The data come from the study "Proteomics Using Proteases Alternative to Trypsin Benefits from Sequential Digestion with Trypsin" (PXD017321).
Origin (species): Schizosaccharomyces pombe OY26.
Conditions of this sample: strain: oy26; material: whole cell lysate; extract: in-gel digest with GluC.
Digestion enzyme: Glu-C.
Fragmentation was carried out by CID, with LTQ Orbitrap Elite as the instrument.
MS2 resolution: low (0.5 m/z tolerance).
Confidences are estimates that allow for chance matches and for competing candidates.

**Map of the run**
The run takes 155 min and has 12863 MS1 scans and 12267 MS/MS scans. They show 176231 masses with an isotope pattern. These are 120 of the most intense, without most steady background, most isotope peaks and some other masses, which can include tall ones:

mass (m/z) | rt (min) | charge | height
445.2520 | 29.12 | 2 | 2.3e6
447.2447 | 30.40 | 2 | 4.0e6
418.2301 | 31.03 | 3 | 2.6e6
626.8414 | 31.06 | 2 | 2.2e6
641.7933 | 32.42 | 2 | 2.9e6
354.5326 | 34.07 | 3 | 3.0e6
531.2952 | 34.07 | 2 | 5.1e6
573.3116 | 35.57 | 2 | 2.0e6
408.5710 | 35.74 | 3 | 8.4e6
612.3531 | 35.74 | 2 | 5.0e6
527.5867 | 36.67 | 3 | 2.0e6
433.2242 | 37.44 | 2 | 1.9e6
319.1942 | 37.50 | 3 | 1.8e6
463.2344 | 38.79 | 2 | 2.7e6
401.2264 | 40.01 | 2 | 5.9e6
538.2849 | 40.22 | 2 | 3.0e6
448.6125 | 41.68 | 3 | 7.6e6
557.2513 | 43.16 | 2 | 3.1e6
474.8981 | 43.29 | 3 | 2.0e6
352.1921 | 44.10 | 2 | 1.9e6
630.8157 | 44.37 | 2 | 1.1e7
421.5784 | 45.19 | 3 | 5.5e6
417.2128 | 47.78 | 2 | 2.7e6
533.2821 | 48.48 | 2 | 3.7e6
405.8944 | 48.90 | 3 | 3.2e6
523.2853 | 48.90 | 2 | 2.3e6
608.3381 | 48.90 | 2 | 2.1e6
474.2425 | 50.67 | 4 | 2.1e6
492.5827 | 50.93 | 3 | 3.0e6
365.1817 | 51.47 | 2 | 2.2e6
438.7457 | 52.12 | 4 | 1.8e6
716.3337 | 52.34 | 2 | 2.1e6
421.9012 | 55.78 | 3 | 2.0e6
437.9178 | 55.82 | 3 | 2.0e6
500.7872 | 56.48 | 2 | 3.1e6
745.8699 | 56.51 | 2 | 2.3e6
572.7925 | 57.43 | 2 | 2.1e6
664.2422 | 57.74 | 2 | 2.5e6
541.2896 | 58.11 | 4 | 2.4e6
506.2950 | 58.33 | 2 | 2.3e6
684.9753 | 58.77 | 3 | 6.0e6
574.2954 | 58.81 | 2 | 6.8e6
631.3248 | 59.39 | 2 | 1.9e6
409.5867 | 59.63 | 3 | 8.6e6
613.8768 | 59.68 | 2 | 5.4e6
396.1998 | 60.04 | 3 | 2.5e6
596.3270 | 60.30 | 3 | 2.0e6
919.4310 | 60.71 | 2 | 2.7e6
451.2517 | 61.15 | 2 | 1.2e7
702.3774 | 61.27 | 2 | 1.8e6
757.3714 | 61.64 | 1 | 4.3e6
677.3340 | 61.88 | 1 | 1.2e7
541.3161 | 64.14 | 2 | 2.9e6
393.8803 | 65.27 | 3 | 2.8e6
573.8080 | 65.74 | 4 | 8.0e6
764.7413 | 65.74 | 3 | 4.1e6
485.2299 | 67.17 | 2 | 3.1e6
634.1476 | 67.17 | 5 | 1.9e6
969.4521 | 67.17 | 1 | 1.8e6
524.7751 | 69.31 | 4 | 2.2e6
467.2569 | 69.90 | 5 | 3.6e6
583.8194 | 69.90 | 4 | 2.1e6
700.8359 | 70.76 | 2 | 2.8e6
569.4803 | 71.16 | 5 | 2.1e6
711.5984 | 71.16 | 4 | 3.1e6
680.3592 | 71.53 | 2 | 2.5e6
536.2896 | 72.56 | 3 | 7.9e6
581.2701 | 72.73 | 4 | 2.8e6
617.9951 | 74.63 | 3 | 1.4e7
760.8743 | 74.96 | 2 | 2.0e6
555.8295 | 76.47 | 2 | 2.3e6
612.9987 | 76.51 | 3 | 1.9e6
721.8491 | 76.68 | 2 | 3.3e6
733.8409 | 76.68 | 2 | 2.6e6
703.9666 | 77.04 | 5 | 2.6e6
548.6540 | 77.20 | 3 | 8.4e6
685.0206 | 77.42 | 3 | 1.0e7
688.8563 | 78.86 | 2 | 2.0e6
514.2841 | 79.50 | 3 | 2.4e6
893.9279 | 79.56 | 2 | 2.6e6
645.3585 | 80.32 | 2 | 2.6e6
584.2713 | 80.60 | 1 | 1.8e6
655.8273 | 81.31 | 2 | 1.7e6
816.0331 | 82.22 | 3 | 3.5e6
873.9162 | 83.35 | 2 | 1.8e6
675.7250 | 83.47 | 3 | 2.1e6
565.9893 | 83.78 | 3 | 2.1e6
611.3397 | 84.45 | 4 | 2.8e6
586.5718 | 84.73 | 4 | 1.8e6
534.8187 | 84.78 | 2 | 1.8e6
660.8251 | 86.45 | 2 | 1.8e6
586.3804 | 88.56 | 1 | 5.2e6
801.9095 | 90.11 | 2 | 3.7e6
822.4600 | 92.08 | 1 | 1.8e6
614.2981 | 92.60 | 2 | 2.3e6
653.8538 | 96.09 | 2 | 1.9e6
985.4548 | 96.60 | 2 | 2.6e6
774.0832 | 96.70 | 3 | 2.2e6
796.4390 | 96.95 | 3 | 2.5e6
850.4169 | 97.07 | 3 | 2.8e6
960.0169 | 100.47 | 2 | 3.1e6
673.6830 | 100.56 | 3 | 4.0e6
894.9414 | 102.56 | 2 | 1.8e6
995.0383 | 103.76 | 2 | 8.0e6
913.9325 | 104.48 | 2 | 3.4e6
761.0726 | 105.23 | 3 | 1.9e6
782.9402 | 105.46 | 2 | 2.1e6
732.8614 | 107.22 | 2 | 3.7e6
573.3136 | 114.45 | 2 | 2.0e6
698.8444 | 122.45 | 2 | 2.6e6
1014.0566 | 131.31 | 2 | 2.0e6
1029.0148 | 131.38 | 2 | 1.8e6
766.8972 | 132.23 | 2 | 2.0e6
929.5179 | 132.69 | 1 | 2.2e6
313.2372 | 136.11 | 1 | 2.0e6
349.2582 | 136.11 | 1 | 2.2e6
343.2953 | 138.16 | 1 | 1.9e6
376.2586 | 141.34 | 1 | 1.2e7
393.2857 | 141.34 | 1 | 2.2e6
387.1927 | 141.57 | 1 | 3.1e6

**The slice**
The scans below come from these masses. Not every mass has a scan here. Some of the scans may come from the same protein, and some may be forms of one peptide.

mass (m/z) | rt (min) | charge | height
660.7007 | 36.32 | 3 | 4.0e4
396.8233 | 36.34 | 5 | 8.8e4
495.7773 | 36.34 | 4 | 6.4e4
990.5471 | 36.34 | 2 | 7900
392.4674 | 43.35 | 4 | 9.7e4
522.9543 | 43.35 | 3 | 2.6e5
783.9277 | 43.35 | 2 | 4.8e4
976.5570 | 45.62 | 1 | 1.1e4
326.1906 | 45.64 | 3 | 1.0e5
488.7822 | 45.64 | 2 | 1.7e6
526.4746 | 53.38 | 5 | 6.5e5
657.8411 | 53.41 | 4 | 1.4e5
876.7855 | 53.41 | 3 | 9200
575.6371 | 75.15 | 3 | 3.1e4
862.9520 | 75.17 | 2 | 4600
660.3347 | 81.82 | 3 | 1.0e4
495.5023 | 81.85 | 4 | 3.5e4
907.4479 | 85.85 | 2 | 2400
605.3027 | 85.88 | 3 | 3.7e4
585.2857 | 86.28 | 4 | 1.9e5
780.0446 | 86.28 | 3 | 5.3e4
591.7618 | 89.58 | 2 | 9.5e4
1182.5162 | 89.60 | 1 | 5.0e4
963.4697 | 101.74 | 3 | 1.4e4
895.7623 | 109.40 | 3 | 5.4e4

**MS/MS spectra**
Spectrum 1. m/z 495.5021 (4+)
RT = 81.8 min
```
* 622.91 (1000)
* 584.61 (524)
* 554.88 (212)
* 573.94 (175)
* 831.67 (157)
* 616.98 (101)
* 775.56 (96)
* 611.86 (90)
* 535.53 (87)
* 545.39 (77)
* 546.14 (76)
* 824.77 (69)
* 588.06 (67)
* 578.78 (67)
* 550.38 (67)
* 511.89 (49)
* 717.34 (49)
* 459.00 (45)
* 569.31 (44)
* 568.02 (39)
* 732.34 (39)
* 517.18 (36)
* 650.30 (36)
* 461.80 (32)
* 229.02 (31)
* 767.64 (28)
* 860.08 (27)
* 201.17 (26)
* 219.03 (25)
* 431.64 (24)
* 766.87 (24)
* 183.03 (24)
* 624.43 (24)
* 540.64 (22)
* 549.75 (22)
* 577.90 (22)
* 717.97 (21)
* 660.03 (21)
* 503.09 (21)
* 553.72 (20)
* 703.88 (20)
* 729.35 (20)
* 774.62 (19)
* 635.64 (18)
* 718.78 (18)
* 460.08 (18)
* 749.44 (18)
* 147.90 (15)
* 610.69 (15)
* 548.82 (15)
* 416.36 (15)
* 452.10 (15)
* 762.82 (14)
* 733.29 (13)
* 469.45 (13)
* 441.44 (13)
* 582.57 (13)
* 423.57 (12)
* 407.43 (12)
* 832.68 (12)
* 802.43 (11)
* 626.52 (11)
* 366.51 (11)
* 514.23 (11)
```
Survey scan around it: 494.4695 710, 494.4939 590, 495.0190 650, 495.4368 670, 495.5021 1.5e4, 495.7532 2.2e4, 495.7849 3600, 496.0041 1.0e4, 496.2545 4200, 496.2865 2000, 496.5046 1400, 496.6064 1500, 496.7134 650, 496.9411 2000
Best hit: LDDETLRKYIYGGHVAE, very high
Peak labels:
y2	219.03
b2	229.02
b14+++	554.88
b5	573.94
y15+++	584.61
y16-H2O+++ or y16-NH3+++	616.98
y16+++	622.91
b10++	624.43
y7	732.34
y7 13C	733.29
b14++	831.67

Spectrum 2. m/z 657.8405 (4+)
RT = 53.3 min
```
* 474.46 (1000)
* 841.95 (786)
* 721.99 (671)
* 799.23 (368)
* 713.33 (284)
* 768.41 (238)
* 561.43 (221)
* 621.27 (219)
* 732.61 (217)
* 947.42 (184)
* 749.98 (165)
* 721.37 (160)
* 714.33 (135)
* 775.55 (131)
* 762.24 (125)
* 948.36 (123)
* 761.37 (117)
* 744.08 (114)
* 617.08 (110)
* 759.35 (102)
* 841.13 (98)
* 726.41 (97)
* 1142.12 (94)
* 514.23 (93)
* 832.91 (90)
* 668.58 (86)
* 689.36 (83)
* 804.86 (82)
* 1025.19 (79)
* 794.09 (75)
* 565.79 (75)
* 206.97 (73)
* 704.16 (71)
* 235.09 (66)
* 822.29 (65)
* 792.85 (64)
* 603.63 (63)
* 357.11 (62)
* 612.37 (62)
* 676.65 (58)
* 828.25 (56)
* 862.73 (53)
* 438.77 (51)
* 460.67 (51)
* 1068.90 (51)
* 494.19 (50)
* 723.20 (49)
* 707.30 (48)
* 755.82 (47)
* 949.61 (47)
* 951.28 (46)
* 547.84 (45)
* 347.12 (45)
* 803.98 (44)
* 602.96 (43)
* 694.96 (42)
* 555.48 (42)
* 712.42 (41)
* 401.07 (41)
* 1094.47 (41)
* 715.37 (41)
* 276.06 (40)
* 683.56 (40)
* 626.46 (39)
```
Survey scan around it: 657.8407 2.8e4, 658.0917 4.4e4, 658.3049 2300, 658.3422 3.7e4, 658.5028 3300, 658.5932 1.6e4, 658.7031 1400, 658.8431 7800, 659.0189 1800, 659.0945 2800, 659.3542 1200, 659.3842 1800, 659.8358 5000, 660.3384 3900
Best hit: AYAKIREDPSFQKSGKDAAAFKAE, very high
Peak labels:
b2	235.09
y3	347.12
b8++	474.46
y4	494.19
y11++	547.84
y16+++	561.43
y7	707.30
y20+++	732.61
b13-NH3++ or b13-H2O++	759.35
y22+++	799.23
y8	822.29
b8	947.42
b8 13C	948.36
y11	1094.47

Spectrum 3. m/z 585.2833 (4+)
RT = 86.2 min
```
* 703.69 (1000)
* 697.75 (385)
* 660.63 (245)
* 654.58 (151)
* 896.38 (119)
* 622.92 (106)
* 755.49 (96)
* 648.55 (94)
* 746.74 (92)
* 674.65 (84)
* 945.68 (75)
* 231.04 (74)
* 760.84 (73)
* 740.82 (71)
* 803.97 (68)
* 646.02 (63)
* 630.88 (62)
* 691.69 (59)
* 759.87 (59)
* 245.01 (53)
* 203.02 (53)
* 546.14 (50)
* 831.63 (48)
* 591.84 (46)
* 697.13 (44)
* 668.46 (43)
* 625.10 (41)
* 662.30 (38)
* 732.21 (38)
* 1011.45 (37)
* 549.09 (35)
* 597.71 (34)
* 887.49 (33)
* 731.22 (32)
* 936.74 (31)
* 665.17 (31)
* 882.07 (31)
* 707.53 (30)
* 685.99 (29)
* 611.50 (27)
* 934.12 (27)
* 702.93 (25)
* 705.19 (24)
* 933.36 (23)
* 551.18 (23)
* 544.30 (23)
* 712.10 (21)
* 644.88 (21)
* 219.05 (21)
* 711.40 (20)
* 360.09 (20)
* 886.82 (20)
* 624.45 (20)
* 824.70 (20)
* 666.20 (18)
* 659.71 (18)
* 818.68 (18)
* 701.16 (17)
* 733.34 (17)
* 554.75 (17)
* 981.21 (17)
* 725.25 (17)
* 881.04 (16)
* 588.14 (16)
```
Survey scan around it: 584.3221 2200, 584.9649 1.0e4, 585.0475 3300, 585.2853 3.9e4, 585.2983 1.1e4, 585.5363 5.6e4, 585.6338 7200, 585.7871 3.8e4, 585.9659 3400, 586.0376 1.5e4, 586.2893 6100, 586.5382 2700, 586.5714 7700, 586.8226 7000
Compared with scan 1, this peptide measures about 359.12 Da heavier. Recurring here: scan 1's y2 and y7. Moved by the same mass, divided by the ion's charge: scan 1's b10++ to 803.97 (b13++ here), b14+++ to 674.65 (b17+++ here).
Best hit: TEELDDETLRKYIYGGHVAE, very high
Peak labels:
a2	203.02
y2	219.05
b2	231.04
y16+++ or b16-H2O+++	622.92
y17-H2O+++	654.58
y17+++	660.63
b17+++	674.65
y18-H2O+++ or y18-NH3+++	697.75
y12++ or y18+++	703.69
y7	732.21
y7 13C	733.34
y19+++	746.74
b13++	803.97

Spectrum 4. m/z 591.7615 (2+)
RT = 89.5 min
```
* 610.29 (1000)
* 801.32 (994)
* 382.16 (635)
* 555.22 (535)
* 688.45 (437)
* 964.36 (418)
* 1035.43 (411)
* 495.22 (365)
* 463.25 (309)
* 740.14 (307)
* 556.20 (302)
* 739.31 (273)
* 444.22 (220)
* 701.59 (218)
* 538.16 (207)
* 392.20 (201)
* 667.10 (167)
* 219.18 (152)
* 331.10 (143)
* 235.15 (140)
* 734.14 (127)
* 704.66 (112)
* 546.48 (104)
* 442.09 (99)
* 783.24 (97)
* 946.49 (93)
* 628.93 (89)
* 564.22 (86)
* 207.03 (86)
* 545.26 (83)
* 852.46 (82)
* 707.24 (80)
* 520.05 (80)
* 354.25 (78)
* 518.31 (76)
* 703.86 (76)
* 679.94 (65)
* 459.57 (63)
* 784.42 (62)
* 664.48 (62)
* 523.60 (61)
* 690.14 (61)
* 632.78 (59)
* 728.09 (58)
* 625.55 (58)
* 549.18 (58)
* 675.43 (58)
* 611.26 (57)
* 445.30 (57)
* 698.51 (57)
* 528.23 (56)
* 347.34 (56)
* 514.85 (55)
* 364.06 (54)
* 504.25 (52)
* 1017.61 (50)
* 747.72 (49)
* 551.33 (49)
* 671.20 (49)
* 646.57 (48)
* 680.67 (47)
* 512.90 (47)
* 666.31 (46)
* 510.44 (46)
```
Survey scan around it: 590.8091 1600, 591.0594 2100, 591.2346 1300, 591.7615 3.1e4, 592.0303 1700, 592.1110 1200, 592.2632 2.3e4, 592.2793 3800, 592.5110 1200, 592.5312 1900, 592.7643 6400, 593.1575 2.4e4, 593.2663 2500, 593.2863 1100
Best hit: SDQLEDIYAE, very high
Peak labels:
y2	219.18
b3	331.10
y3-H2O	364.06
y3	382.16
b4	444.22
b4 13C	445.30
y4	495.22
a5	545.26
b5-H2O	555.22
y5	610.29
y5 13C	611.26
b6-NH3	671.20
y6	739.31
b7	801.32
y7	852.46
b8-H2O	946.49
b8	964.36
b9	1035.43

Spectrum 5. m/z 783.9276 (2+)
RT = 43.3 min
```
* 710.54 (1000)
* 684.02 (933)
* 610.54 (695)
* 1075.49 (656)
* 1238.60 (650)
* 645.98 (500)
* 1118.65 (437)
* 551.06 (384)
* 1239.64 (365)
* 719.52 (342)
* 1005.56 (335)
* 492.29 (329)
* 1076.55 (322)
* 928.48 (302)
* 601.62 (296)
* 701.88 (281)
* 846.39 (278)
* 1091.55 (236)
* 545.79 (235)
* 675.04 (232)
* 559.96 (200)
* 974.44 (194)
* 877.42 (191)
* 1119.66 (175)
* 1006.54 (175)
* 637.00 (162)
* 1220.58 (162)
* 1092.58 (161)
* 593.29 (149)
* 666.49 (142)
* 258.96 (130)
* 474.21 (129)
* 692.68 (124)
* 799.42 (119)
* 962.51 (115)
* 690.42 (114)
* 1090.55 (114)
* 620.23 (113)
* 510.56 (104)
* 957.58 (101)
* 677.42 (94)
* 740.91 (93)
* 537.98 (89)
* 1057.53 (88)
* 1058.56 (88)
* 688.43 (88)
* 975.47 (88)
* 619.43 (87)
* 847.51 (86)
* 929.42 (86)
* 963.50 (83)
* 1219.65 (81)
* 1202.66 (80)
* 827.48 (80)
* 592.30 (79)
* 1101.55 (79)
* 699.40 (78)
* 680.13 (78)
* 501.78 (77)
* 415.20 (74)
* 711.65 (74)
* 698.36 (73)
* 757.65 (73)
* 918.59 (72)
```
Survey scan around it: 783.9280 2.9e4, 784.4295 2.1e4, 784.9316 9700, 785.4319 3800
Best hit: SLKYTQRKLTAEE, very high
Peak labels:
y2-H2O	258.96
b4-H2O	474.21
b4	492.29
b9++	559.96
b5	593.29
b10++	610.54
b11++	645.98
y11++	684.02
y6	690.42
b12++	710.54
y7	846.39
y7 13C	847.51
b7	877.42
y8	974.44
y8 13C	975.47
b8	1005.56
b8 13C	1006.54
y9-H2O	1057.53
y9	1075.49
y9 13C	1076.55
b9-NH3	1101.55
b9	1118.65
b9 13C	1119.66
b10-NH3	1202.66
b10	1219.65
y10-H2O	1220.58
y10	1238.60
y10 13C	1239.64

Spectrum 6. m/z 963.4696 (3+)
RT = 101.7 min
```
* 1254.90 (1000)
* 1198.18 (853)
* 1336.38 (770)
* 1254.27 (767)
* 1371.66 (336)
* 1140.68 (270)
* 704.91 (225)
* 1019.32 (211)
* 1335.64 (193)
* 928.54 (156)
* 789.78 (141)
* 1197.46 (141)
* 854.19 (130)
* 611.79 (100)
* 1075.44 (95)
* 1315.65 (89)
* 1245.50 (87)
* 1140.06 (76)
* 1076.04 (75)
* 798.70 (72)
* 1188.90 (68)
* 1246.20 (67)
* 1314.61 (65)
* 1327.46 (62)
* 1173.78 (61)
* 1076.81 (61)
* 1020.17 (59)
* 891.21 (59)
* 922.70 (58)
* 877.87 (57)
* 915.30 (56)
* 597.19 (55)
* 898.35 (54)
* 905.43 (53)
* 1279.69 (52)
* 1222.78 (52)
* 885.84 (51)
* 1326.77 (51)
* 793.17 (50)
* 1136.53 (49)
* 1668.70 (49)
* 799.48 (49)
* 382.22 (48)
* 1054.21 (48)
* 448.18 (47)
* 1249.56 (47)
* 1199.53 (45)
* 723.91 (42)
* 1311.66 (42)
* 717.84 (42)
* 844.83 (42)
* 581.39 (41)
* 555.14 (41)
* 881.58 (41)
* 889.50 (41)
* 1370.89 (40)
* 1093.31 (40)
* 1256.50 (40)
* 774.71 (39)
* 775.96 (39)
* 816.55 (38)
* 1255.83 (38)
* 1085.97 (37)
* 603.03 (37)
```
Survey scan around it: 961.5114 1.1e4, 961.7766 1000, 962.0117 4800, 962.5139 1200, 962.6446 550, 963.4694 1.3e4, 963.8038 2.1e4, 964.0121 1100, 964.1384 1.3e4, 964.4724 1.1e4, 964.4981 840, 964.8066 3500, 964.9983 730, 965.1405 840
Best hit: RYQKQFSGLIADGIESDQLEDIYAE, very high
Peak labels:
y3	382.22
b3	448.18
b10++	611.79
b14++	789.78
b15++	854.19
b18++	1019.32
b19++	1075.44
b20++	1140.06
b21++	1197.46
b22-H2O++ or b22-NH3++	1245.50
b22++	1254.27
y11	1311.66
b23++	1335.64
b24++	1371.66

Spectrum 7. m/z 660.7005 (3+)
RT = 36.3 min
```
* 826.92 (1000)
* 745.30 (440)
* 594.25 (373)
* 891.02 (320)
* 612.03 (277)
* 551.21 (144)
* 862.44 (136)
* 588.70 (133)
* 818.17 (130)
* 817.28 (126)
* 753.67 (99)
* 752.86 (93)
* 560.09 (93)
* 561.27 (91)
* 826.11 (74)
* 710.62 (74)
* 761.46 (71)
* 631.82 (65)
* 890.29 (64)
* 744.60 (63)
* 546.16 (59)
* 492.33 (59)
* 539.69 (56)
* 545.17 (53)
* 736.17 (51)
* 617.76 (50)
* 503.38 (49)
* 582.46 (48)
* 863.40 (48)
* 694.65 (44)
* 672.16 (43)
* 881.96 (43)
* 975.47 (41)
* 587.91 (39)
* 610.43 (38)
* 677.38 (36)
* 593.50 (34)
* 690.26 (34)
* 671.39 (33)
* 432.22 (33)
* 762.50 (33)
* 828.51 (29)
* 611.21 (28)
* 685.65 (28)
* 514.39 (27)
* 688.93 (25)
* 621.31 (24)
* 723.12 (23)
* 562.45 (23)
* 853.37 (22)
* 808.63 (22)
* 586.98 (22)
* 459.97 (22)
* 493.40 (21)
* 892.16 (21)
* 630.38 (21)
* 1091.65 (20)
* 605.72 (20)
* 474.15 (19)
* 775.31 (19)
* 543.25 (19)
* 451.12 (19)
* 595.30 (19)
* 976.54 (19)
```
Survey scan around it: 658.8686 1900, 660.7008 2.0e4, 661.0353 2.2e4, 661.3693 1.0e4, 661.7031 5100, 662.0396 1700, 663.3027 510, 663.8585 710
Against scan 5, this peptide measures about 413.24 Da heavier. Shared peaks include scan 5's b4, b5, b9++ and b10++.
Best hit: SLKYTQRKLTAEERKE, very high
Peak labels:
y3	432.22
b4	492.33
b4 13C	493.40
b8++	503.38
b9++	560.09
b5	593.50
y14+++	594.25
b10++	610.43
b15+++	612.03
y10++	630.38
y5	690.26
y12++	745.30
y6	761.46
y6 13C	762.50
y13++	826.92
y7	862.44
y7 13C	863.40
y8	975.47
y8 13C	976.54

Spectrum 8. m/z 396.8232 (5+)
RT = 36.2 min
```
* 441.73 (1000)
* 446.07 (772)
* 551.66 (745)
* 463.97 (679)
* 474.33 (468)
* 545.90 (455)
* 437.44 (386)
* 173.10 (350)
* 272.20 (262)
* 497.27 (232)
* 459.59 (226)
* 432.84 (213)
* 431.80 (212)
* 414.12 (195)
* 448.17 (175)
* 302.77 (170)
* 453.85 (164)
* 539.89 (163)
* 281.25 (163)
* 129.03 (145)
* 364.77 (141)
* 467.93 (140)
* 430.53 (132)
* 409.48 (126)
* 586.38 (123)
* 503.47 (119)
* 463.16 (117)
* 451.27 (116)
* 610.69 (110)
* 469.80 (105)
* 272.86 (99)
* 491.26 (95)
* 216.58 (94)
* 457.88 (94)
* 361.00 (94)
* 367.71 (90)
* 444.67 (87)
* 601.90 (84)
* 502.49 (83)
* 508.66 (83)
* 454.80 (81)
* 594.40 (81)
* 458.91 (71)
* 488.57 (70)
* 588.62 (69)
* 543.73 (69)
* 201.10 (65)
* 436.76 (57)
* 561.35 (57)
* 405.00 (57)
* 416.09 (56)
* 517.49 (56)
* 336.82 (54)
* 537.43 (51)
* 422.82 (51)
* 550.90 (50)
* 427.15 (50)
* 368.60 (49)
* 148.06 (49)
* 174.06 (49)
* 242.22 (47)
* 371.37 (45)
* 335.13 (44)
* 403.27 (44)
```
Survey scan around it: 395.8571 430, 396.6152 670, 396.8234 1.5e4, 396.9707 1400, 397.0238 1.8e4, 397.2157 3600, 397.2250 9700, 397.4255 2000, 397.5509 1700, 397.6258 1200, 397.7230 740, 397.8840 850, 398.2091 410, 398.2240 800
Best hit: SLKYTQRKLTAEERKE, very high
Peak labels:
y1	148.06
a2	173.10
b2	201.10
b12+++ or b4-H2O	474.33
b8++	503.47
y4	561.35
b10++	610.69

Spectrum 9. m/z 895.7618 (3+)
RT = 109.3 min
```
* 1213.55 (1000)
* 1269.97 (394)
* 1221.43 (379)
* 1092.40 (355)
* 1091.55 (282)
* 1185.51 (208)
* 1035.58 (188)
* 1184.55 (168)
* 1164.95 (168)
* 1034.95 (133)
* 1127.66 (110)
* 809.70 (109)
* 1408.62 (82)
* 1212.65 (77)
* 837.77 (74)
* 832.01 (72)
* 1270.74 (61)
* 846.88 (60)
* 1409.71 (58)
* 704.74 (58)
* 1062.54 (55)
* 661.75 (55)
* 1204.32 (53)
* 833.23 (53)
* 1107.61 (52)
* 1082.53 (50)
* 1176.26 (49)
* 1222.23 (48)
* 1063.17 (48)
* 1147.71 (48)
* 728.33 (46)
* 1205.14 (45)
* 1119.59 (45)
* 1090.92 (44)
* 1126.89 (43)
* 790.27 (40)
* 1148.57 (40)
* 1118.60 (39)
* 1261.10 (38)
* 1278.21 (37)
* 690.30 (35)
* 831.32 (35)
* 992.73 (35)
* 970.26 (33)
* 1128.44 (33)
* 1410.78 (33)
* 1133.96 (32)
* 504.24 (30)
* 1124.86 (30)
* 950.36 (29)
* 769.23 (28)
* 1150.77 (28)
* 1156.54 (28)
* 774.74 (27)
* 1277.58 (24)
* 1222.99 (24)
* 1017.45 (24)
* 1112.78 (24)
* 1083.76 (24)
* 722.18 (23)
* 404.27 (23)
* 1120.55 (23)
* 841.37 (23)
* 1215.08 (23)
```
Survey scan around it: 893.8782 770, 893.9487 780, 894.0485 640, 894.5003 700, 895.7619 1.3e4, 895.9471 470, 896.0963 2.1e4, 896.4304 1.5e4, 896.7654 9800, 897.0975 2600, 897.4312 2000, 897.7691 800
Best hit: MLIDDDEERYQKQFSGLIADGIE, very high
Peak labels:
y5	504.24
b17++	1034.95
b18++	1091.55
y20++	1164.95
b20++	1184.55
b21++	1213.55
y21++	1221.43
b22++	1269.97
b11	1408.62
b11 13C	1409.71

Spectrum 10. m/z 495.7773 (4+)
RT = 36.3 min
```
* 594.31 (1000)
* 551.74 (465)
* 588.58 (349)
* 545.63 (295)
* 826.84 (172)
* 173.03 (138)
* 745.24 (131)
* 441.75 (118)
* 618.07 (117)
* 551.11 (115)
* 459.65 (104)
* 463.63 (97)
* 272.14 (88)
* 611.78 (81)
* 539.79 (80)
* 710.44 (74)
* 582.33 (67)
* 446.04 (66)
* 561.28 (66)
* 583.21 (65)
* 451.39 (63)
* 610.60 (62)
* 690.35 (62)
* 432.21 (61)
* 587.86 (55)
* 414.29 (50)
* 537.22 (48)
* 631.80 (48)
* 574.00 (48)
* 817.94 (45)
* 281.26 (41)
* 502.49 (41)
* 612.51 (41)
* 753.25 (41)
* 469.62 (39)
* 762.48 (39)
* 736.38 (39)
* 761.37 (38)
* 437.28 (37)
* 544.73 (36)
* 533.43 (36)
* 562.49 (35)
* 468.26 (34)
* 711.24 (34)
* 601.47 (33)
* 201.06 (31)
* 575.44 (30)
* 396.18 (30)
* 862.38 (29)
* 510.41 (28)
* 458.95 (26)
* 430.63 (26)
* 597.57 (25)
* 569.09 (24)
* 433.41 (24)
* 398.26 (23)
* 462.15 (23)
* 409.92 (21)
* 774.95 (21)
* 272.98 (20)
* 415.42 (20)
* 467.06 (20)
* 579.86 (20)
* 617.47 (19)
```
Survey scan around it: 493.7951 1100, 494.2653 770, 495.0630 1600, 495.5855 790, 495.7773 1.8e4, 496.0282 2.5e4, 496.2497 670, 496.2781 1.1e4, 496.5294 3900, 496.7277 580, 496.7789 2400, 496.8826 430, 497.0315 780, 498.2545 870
The same neutral mass as scan 7, in a different charge state and at about the same time. Recurring here: scan 7's b15+++, y3, y5, y6, y7, y12++, y13++ and y14+++.
Best hit: SLKYTQRKLTAEERKE, very high
Peak labels:
a2	173.03
b2	201.06
y3	432.21
y11+++	463.63
y13-H2O+++ or y13-NH3+++	545.63
b9-H2O++	551.11
y4	561.28
y14+++	594.31
b15+++	611.78
y5	690.35
b12++	710.44
y12++	745.24
y6	761.37
b13++	774.95
y13++	826.84
y7	862.38

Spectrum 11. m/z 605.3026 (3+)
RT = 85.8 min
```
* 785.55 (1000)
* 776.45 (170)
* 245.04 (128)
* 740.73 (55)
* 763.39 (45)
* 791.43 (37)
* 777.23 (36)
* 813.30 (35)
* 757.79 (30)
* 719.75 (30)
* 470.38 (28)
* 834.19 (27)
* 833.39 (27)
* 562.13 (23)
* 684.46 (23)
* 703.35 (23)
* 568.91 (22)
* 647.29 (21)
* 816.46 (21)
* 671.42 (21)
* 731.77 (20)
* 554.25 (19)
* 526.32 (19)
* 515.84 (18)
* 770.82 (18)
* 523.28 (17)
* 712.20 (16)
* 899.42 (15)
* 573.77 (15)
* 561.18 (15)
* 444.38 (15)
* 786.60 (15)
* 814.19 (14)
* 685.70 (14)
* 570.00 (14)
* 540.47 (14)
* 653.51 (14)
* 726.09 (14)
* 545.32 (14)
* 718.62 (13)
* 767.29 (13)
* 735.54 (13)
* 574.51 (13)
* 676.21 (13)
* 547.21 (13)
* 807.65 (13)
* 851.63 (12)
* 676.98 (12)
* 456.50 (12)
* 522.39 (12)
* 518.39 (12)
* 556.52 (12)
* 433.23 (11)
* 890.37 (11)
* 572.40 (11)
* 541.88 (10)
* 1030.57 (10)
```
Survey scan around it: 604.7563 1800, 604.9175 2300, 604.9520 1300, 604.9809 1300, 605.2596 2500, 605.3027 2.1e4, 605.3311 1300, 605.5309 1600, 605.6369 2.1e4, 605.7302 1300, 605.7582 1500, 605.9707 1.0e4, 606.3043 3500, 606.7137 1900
Best hit: MNRLGMIVDLSHTTPE, very high
Peak labels:
y2	245.04
y6	671.42
b12++	684.46
b6	703.35
b7	816.46
b15++	834.19

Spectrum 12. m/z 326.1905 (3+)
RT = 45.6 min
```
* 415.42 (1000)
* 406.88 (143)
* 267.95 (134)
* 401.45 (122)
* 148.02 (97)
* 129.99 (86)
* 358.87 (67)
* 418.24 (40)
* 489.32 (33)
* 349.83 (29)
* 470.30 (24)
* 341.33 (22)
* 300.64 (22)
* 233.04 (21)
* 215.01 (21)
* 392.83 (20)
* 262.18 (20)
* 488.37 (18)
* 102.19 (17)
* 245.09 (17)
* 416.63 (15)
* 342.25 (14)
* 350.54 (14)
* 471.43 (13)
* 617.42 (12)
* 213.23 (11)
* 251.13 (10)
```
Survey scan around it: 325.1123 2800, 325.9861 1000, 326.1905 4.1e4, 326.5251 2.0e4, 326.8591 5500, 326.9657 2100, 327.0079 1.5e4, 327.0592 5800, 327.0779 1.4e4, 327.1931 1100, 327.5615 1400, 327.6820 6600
Best hit: RFNAKVIE, very high
Peak labels:
y1-H2O	129.99
y1	148.02
b6-H2O++	349.83
b6++	358.87
b7++	415.42
b3	418.24
y4-H2O	470.30
y4	488.37
b4	489.32
b5	617.42

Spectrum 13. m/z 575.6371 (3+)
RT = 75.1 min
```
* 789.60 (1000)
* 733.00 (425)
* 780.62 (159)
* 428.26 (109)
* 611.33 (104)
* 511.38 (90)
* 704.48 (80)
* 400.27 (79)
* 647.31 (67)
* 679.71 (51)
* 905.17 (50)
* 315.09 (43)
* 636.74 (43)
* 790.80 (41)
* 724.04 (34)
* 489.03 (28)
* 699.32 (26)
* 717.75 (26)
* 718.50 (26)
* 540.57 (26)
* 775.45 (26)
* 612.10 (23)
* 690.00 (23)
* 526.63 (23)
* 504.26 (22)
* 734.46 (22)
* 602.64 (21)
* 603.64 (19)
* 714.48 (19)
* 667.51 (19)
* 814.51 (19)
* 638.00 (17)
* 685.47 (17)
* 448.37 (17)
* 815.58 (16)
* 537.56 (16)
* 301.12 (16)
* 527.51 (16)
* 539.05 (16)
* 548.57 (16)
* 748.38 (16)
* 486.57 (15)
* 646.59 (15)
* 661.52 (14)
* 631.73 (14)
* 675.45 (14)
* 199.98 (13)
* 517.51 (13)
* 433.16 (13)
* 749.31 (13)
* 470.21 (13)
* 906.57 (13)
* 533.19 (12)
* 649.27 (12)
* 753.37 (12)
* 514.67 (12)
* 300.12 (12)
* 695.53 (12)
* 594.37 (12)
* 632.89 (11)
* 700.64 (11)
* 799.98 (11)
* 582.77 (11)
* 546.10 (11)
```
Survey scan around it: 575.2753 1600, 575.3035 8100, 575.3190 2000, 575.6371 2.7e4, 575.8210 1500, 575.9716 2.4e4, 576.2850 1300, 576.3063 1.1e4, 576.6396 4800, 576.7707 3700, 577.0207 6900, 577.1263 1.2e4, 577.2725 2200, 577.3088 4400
Against scan 9, this peptide measures about 960.37 Da lighter. Recurring here: that scan's y5. Moved by the same mass, divided by the ion's charge: that scan's b18++ to 611.33 (b10++ here), b21++ to 733.00 (b13++ here), b22++ to 789.60 (b14++ here).
Best hit: RYQKQFSGLIADGIE, very high
Peak labels:
y5	504.26
y10++	511.38
b10++	611.33
b13-H2O++	724.04
b13++	733.00
b14-H2O++	780.62
b14++	789.60

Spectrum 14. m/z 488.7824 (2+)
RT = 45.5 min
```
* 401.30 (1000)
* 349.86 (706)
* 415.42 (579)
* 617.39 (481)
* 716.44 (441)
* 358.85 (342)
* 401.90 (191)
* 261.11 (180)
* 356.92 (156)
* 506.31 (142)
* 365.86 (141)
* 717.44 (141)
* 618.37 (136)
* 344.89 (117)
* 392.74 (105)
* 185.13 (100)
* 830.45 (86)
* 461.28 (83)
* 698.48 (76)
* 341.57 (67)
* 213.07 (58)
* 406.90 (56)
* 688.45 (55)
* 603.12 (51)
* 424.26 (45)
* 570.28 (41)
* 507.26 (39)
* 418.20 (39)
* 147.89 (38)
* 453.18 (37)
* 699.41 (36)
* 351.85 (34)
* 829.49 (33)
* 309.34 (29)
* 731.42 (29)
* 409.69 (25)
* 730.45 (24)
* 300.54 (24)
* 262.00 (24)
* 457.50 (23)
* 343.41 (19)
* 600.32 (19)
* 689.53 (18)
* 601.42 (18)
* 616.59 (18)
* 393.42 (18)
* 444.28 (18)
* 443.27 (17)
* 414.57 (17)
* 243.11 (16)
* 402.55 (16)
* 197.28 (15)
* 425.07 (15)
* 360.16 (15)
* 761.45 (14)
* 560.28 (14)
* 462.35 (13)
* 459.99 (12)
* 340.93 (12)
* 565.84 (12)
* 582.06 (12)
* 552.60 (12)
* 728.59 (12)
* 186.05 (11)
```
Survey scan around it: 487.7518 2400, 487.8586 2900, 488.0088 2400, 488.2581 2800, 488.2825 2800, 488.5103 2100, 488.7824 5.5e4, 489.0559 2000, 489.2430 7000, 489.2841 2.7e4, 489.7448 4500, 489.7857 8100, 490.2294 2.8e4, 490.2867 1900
Same neutral mass as scan 12, in a different charge state and at about the same time. Shared peaks include that scan's b3, b5, b6++, b7++ and y1.
Best hit: RFNAKVIE, high
Peak labels:
y1	147.89
y2	261.11
b6++	358.85
b3-NH3	401.30
y7-H2O++	401.90
b7++	415.42
b3	418.20
a4	461.28
b5	617.39
b5 13C	618.37
a6	688.45
b6-H2O	698.48
b6	716.44
b6 13C	717.44
b7	829.49

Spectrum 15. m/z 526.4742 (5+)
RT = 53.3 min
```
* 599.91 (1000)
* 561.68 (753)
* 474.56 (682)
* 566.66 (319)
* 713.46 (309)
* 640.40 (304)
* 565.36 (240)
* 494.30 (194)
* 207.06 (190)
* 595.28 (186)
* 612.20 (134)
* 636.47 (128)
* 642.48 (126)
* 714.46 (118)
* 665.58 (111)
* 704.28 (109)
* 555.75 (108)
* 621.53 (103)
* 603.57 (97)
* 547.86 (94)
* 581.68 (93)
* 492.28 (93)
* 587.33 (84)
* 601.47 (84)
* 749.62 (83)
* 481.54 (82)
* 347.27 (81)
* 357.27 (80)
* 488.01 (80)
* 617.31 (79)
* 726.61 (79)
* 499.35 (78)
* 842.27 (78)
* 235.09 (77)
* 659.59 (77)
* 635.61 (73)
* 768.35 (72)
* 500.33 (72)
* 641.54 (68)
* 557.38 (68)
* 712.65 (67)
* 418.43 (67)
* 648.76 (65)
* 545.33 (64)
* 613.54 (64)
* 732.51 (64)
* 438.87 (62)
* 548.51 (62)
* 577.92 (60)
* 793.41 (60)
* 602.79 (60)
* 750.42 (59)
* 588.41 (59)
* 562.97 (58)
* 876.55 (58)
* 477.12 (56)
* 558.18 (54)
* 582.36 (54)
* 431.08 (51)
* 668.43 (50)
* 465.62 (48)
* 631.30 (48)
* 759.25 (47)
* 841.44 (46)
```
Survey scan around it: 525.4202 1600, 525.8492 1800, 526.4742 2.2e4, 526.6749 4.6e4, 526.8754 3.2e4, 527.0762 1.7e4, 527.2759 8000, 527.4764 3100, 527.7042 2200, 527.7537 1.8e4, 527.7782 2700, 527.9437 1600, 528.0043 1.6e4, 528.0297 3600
The same neutral mass as scan 2, in a different charge state and at about the same time. The peaks in common include scan 2's b2, b8++, y3, y4, y11++ and y16+++.
Best hit: AYAKIREDPSFQKSGKDAAAFKAE, very high
Peak labels:
a2	207.06
b2	235.09
y3	347.27
b8++	474.56
y4	494.30
y11++	547.86
y16+++	561.68
y5	565.36
b10++	566.66
y17+++	599.91
y12++	612.20
y6	636.47
b12++	704.28
y14++	749.62
y16++	841.44

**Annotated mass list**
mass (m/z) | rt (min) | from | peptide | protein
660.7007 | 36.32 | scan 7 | SLKYTQRKLTAEERKE | rpl502
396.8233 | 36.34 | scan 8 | SLKYTQRKLTAEERKE | rpl502
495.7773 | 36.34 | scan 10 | SLKYTQRKLTAEERKE | rpl502
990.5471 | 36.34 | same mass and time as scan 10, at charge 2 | SLKYTQRKLTAEERKE | rpl502
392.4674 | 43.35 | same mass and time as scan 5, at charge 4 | SLKYTQRKLTAEE | rpl502
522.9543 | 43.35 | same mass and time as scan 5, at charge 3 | SLKYTQRKLTAEE | rpl502
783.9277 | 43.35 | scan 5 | SLKYTQRKLTAEE | rpl502
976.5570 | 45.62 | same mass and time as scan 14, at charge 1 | RFNAKVIE | rpl502 (or a close relative)
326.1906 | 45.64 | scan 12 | RFNAKVIE | rpl502 (or a close relative)
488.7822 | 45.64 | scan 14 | RFNAKVIE | rpl502 (or a close relative)
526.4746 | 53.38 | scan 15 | AYAKIREDPSFQKSGKDAAAFKAE | rpl502 (or a close relative)
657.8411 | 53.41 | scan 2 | AYAKIREDPSFQKSGKDAAAFKAE | rpl502 (or a close relative)
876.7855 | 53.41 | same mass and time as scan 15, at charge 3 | AYAKIREDPSFQKSGKDAAAFKAE | rpl502 (or a close relative)
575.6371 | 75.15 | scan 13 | RYQKQFSGLIADGIE | rpl502 (or a close relative)
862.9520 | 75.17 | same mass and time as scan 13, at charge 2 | RYQKQFSGLIADGIE | rpl502 (or a close relative)
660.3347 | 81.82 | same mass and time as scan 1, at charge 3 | LDDETLRKYIYGGHVAE | rpl502 (or a close relative)
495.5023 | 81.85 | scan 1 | LDDETLRKYIYGGHVAE | rpl502 (or a close relative)
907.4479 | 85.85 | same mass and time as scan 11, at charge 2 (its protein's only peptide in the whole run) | MNRLGMIVDLSHTTPE | SPAC3A11.10c (rests on one peptide)
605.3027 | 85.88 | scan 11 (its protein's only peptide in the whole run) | MNRLGMIVDLSHTTPE | SPAC3A11.10c (rests on one peptide)
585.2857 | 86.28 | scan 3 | TEELDDETLRKYIYGGHVAE | rpl502 (or a close relative)
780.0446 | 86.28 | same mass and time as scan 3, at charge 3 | TEELDDETLRKYIYGGHVAE | rpl502 (or a close relative)
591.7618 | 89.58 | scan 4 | SDQLEDIYAE | rpl502 (or a close relative)
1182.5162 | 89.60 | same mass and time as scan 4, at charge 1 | SDQLEDIYAE | rpl502 (or a close relative)
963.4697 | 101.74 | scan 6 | RYQKQFSGLIADGIESDQLEDIYAE | rpl502 (or a close relative)
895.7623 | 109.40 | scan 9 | MLIDDDEERYQKQFSGLIADGIE | rpl502 (or a close relative)

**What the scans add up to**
- Scans 1, 2, 3, 4, 5, 6, 7, 8, 9, 10, 12, 13, 14 and 15: 10 peptides of Large ribosomal subunit protein uL18B (rpl502, O74306). These scans cover residues 187-206 and 210-290 of its 294 residues. 8 of the peptides could also come from a close relative.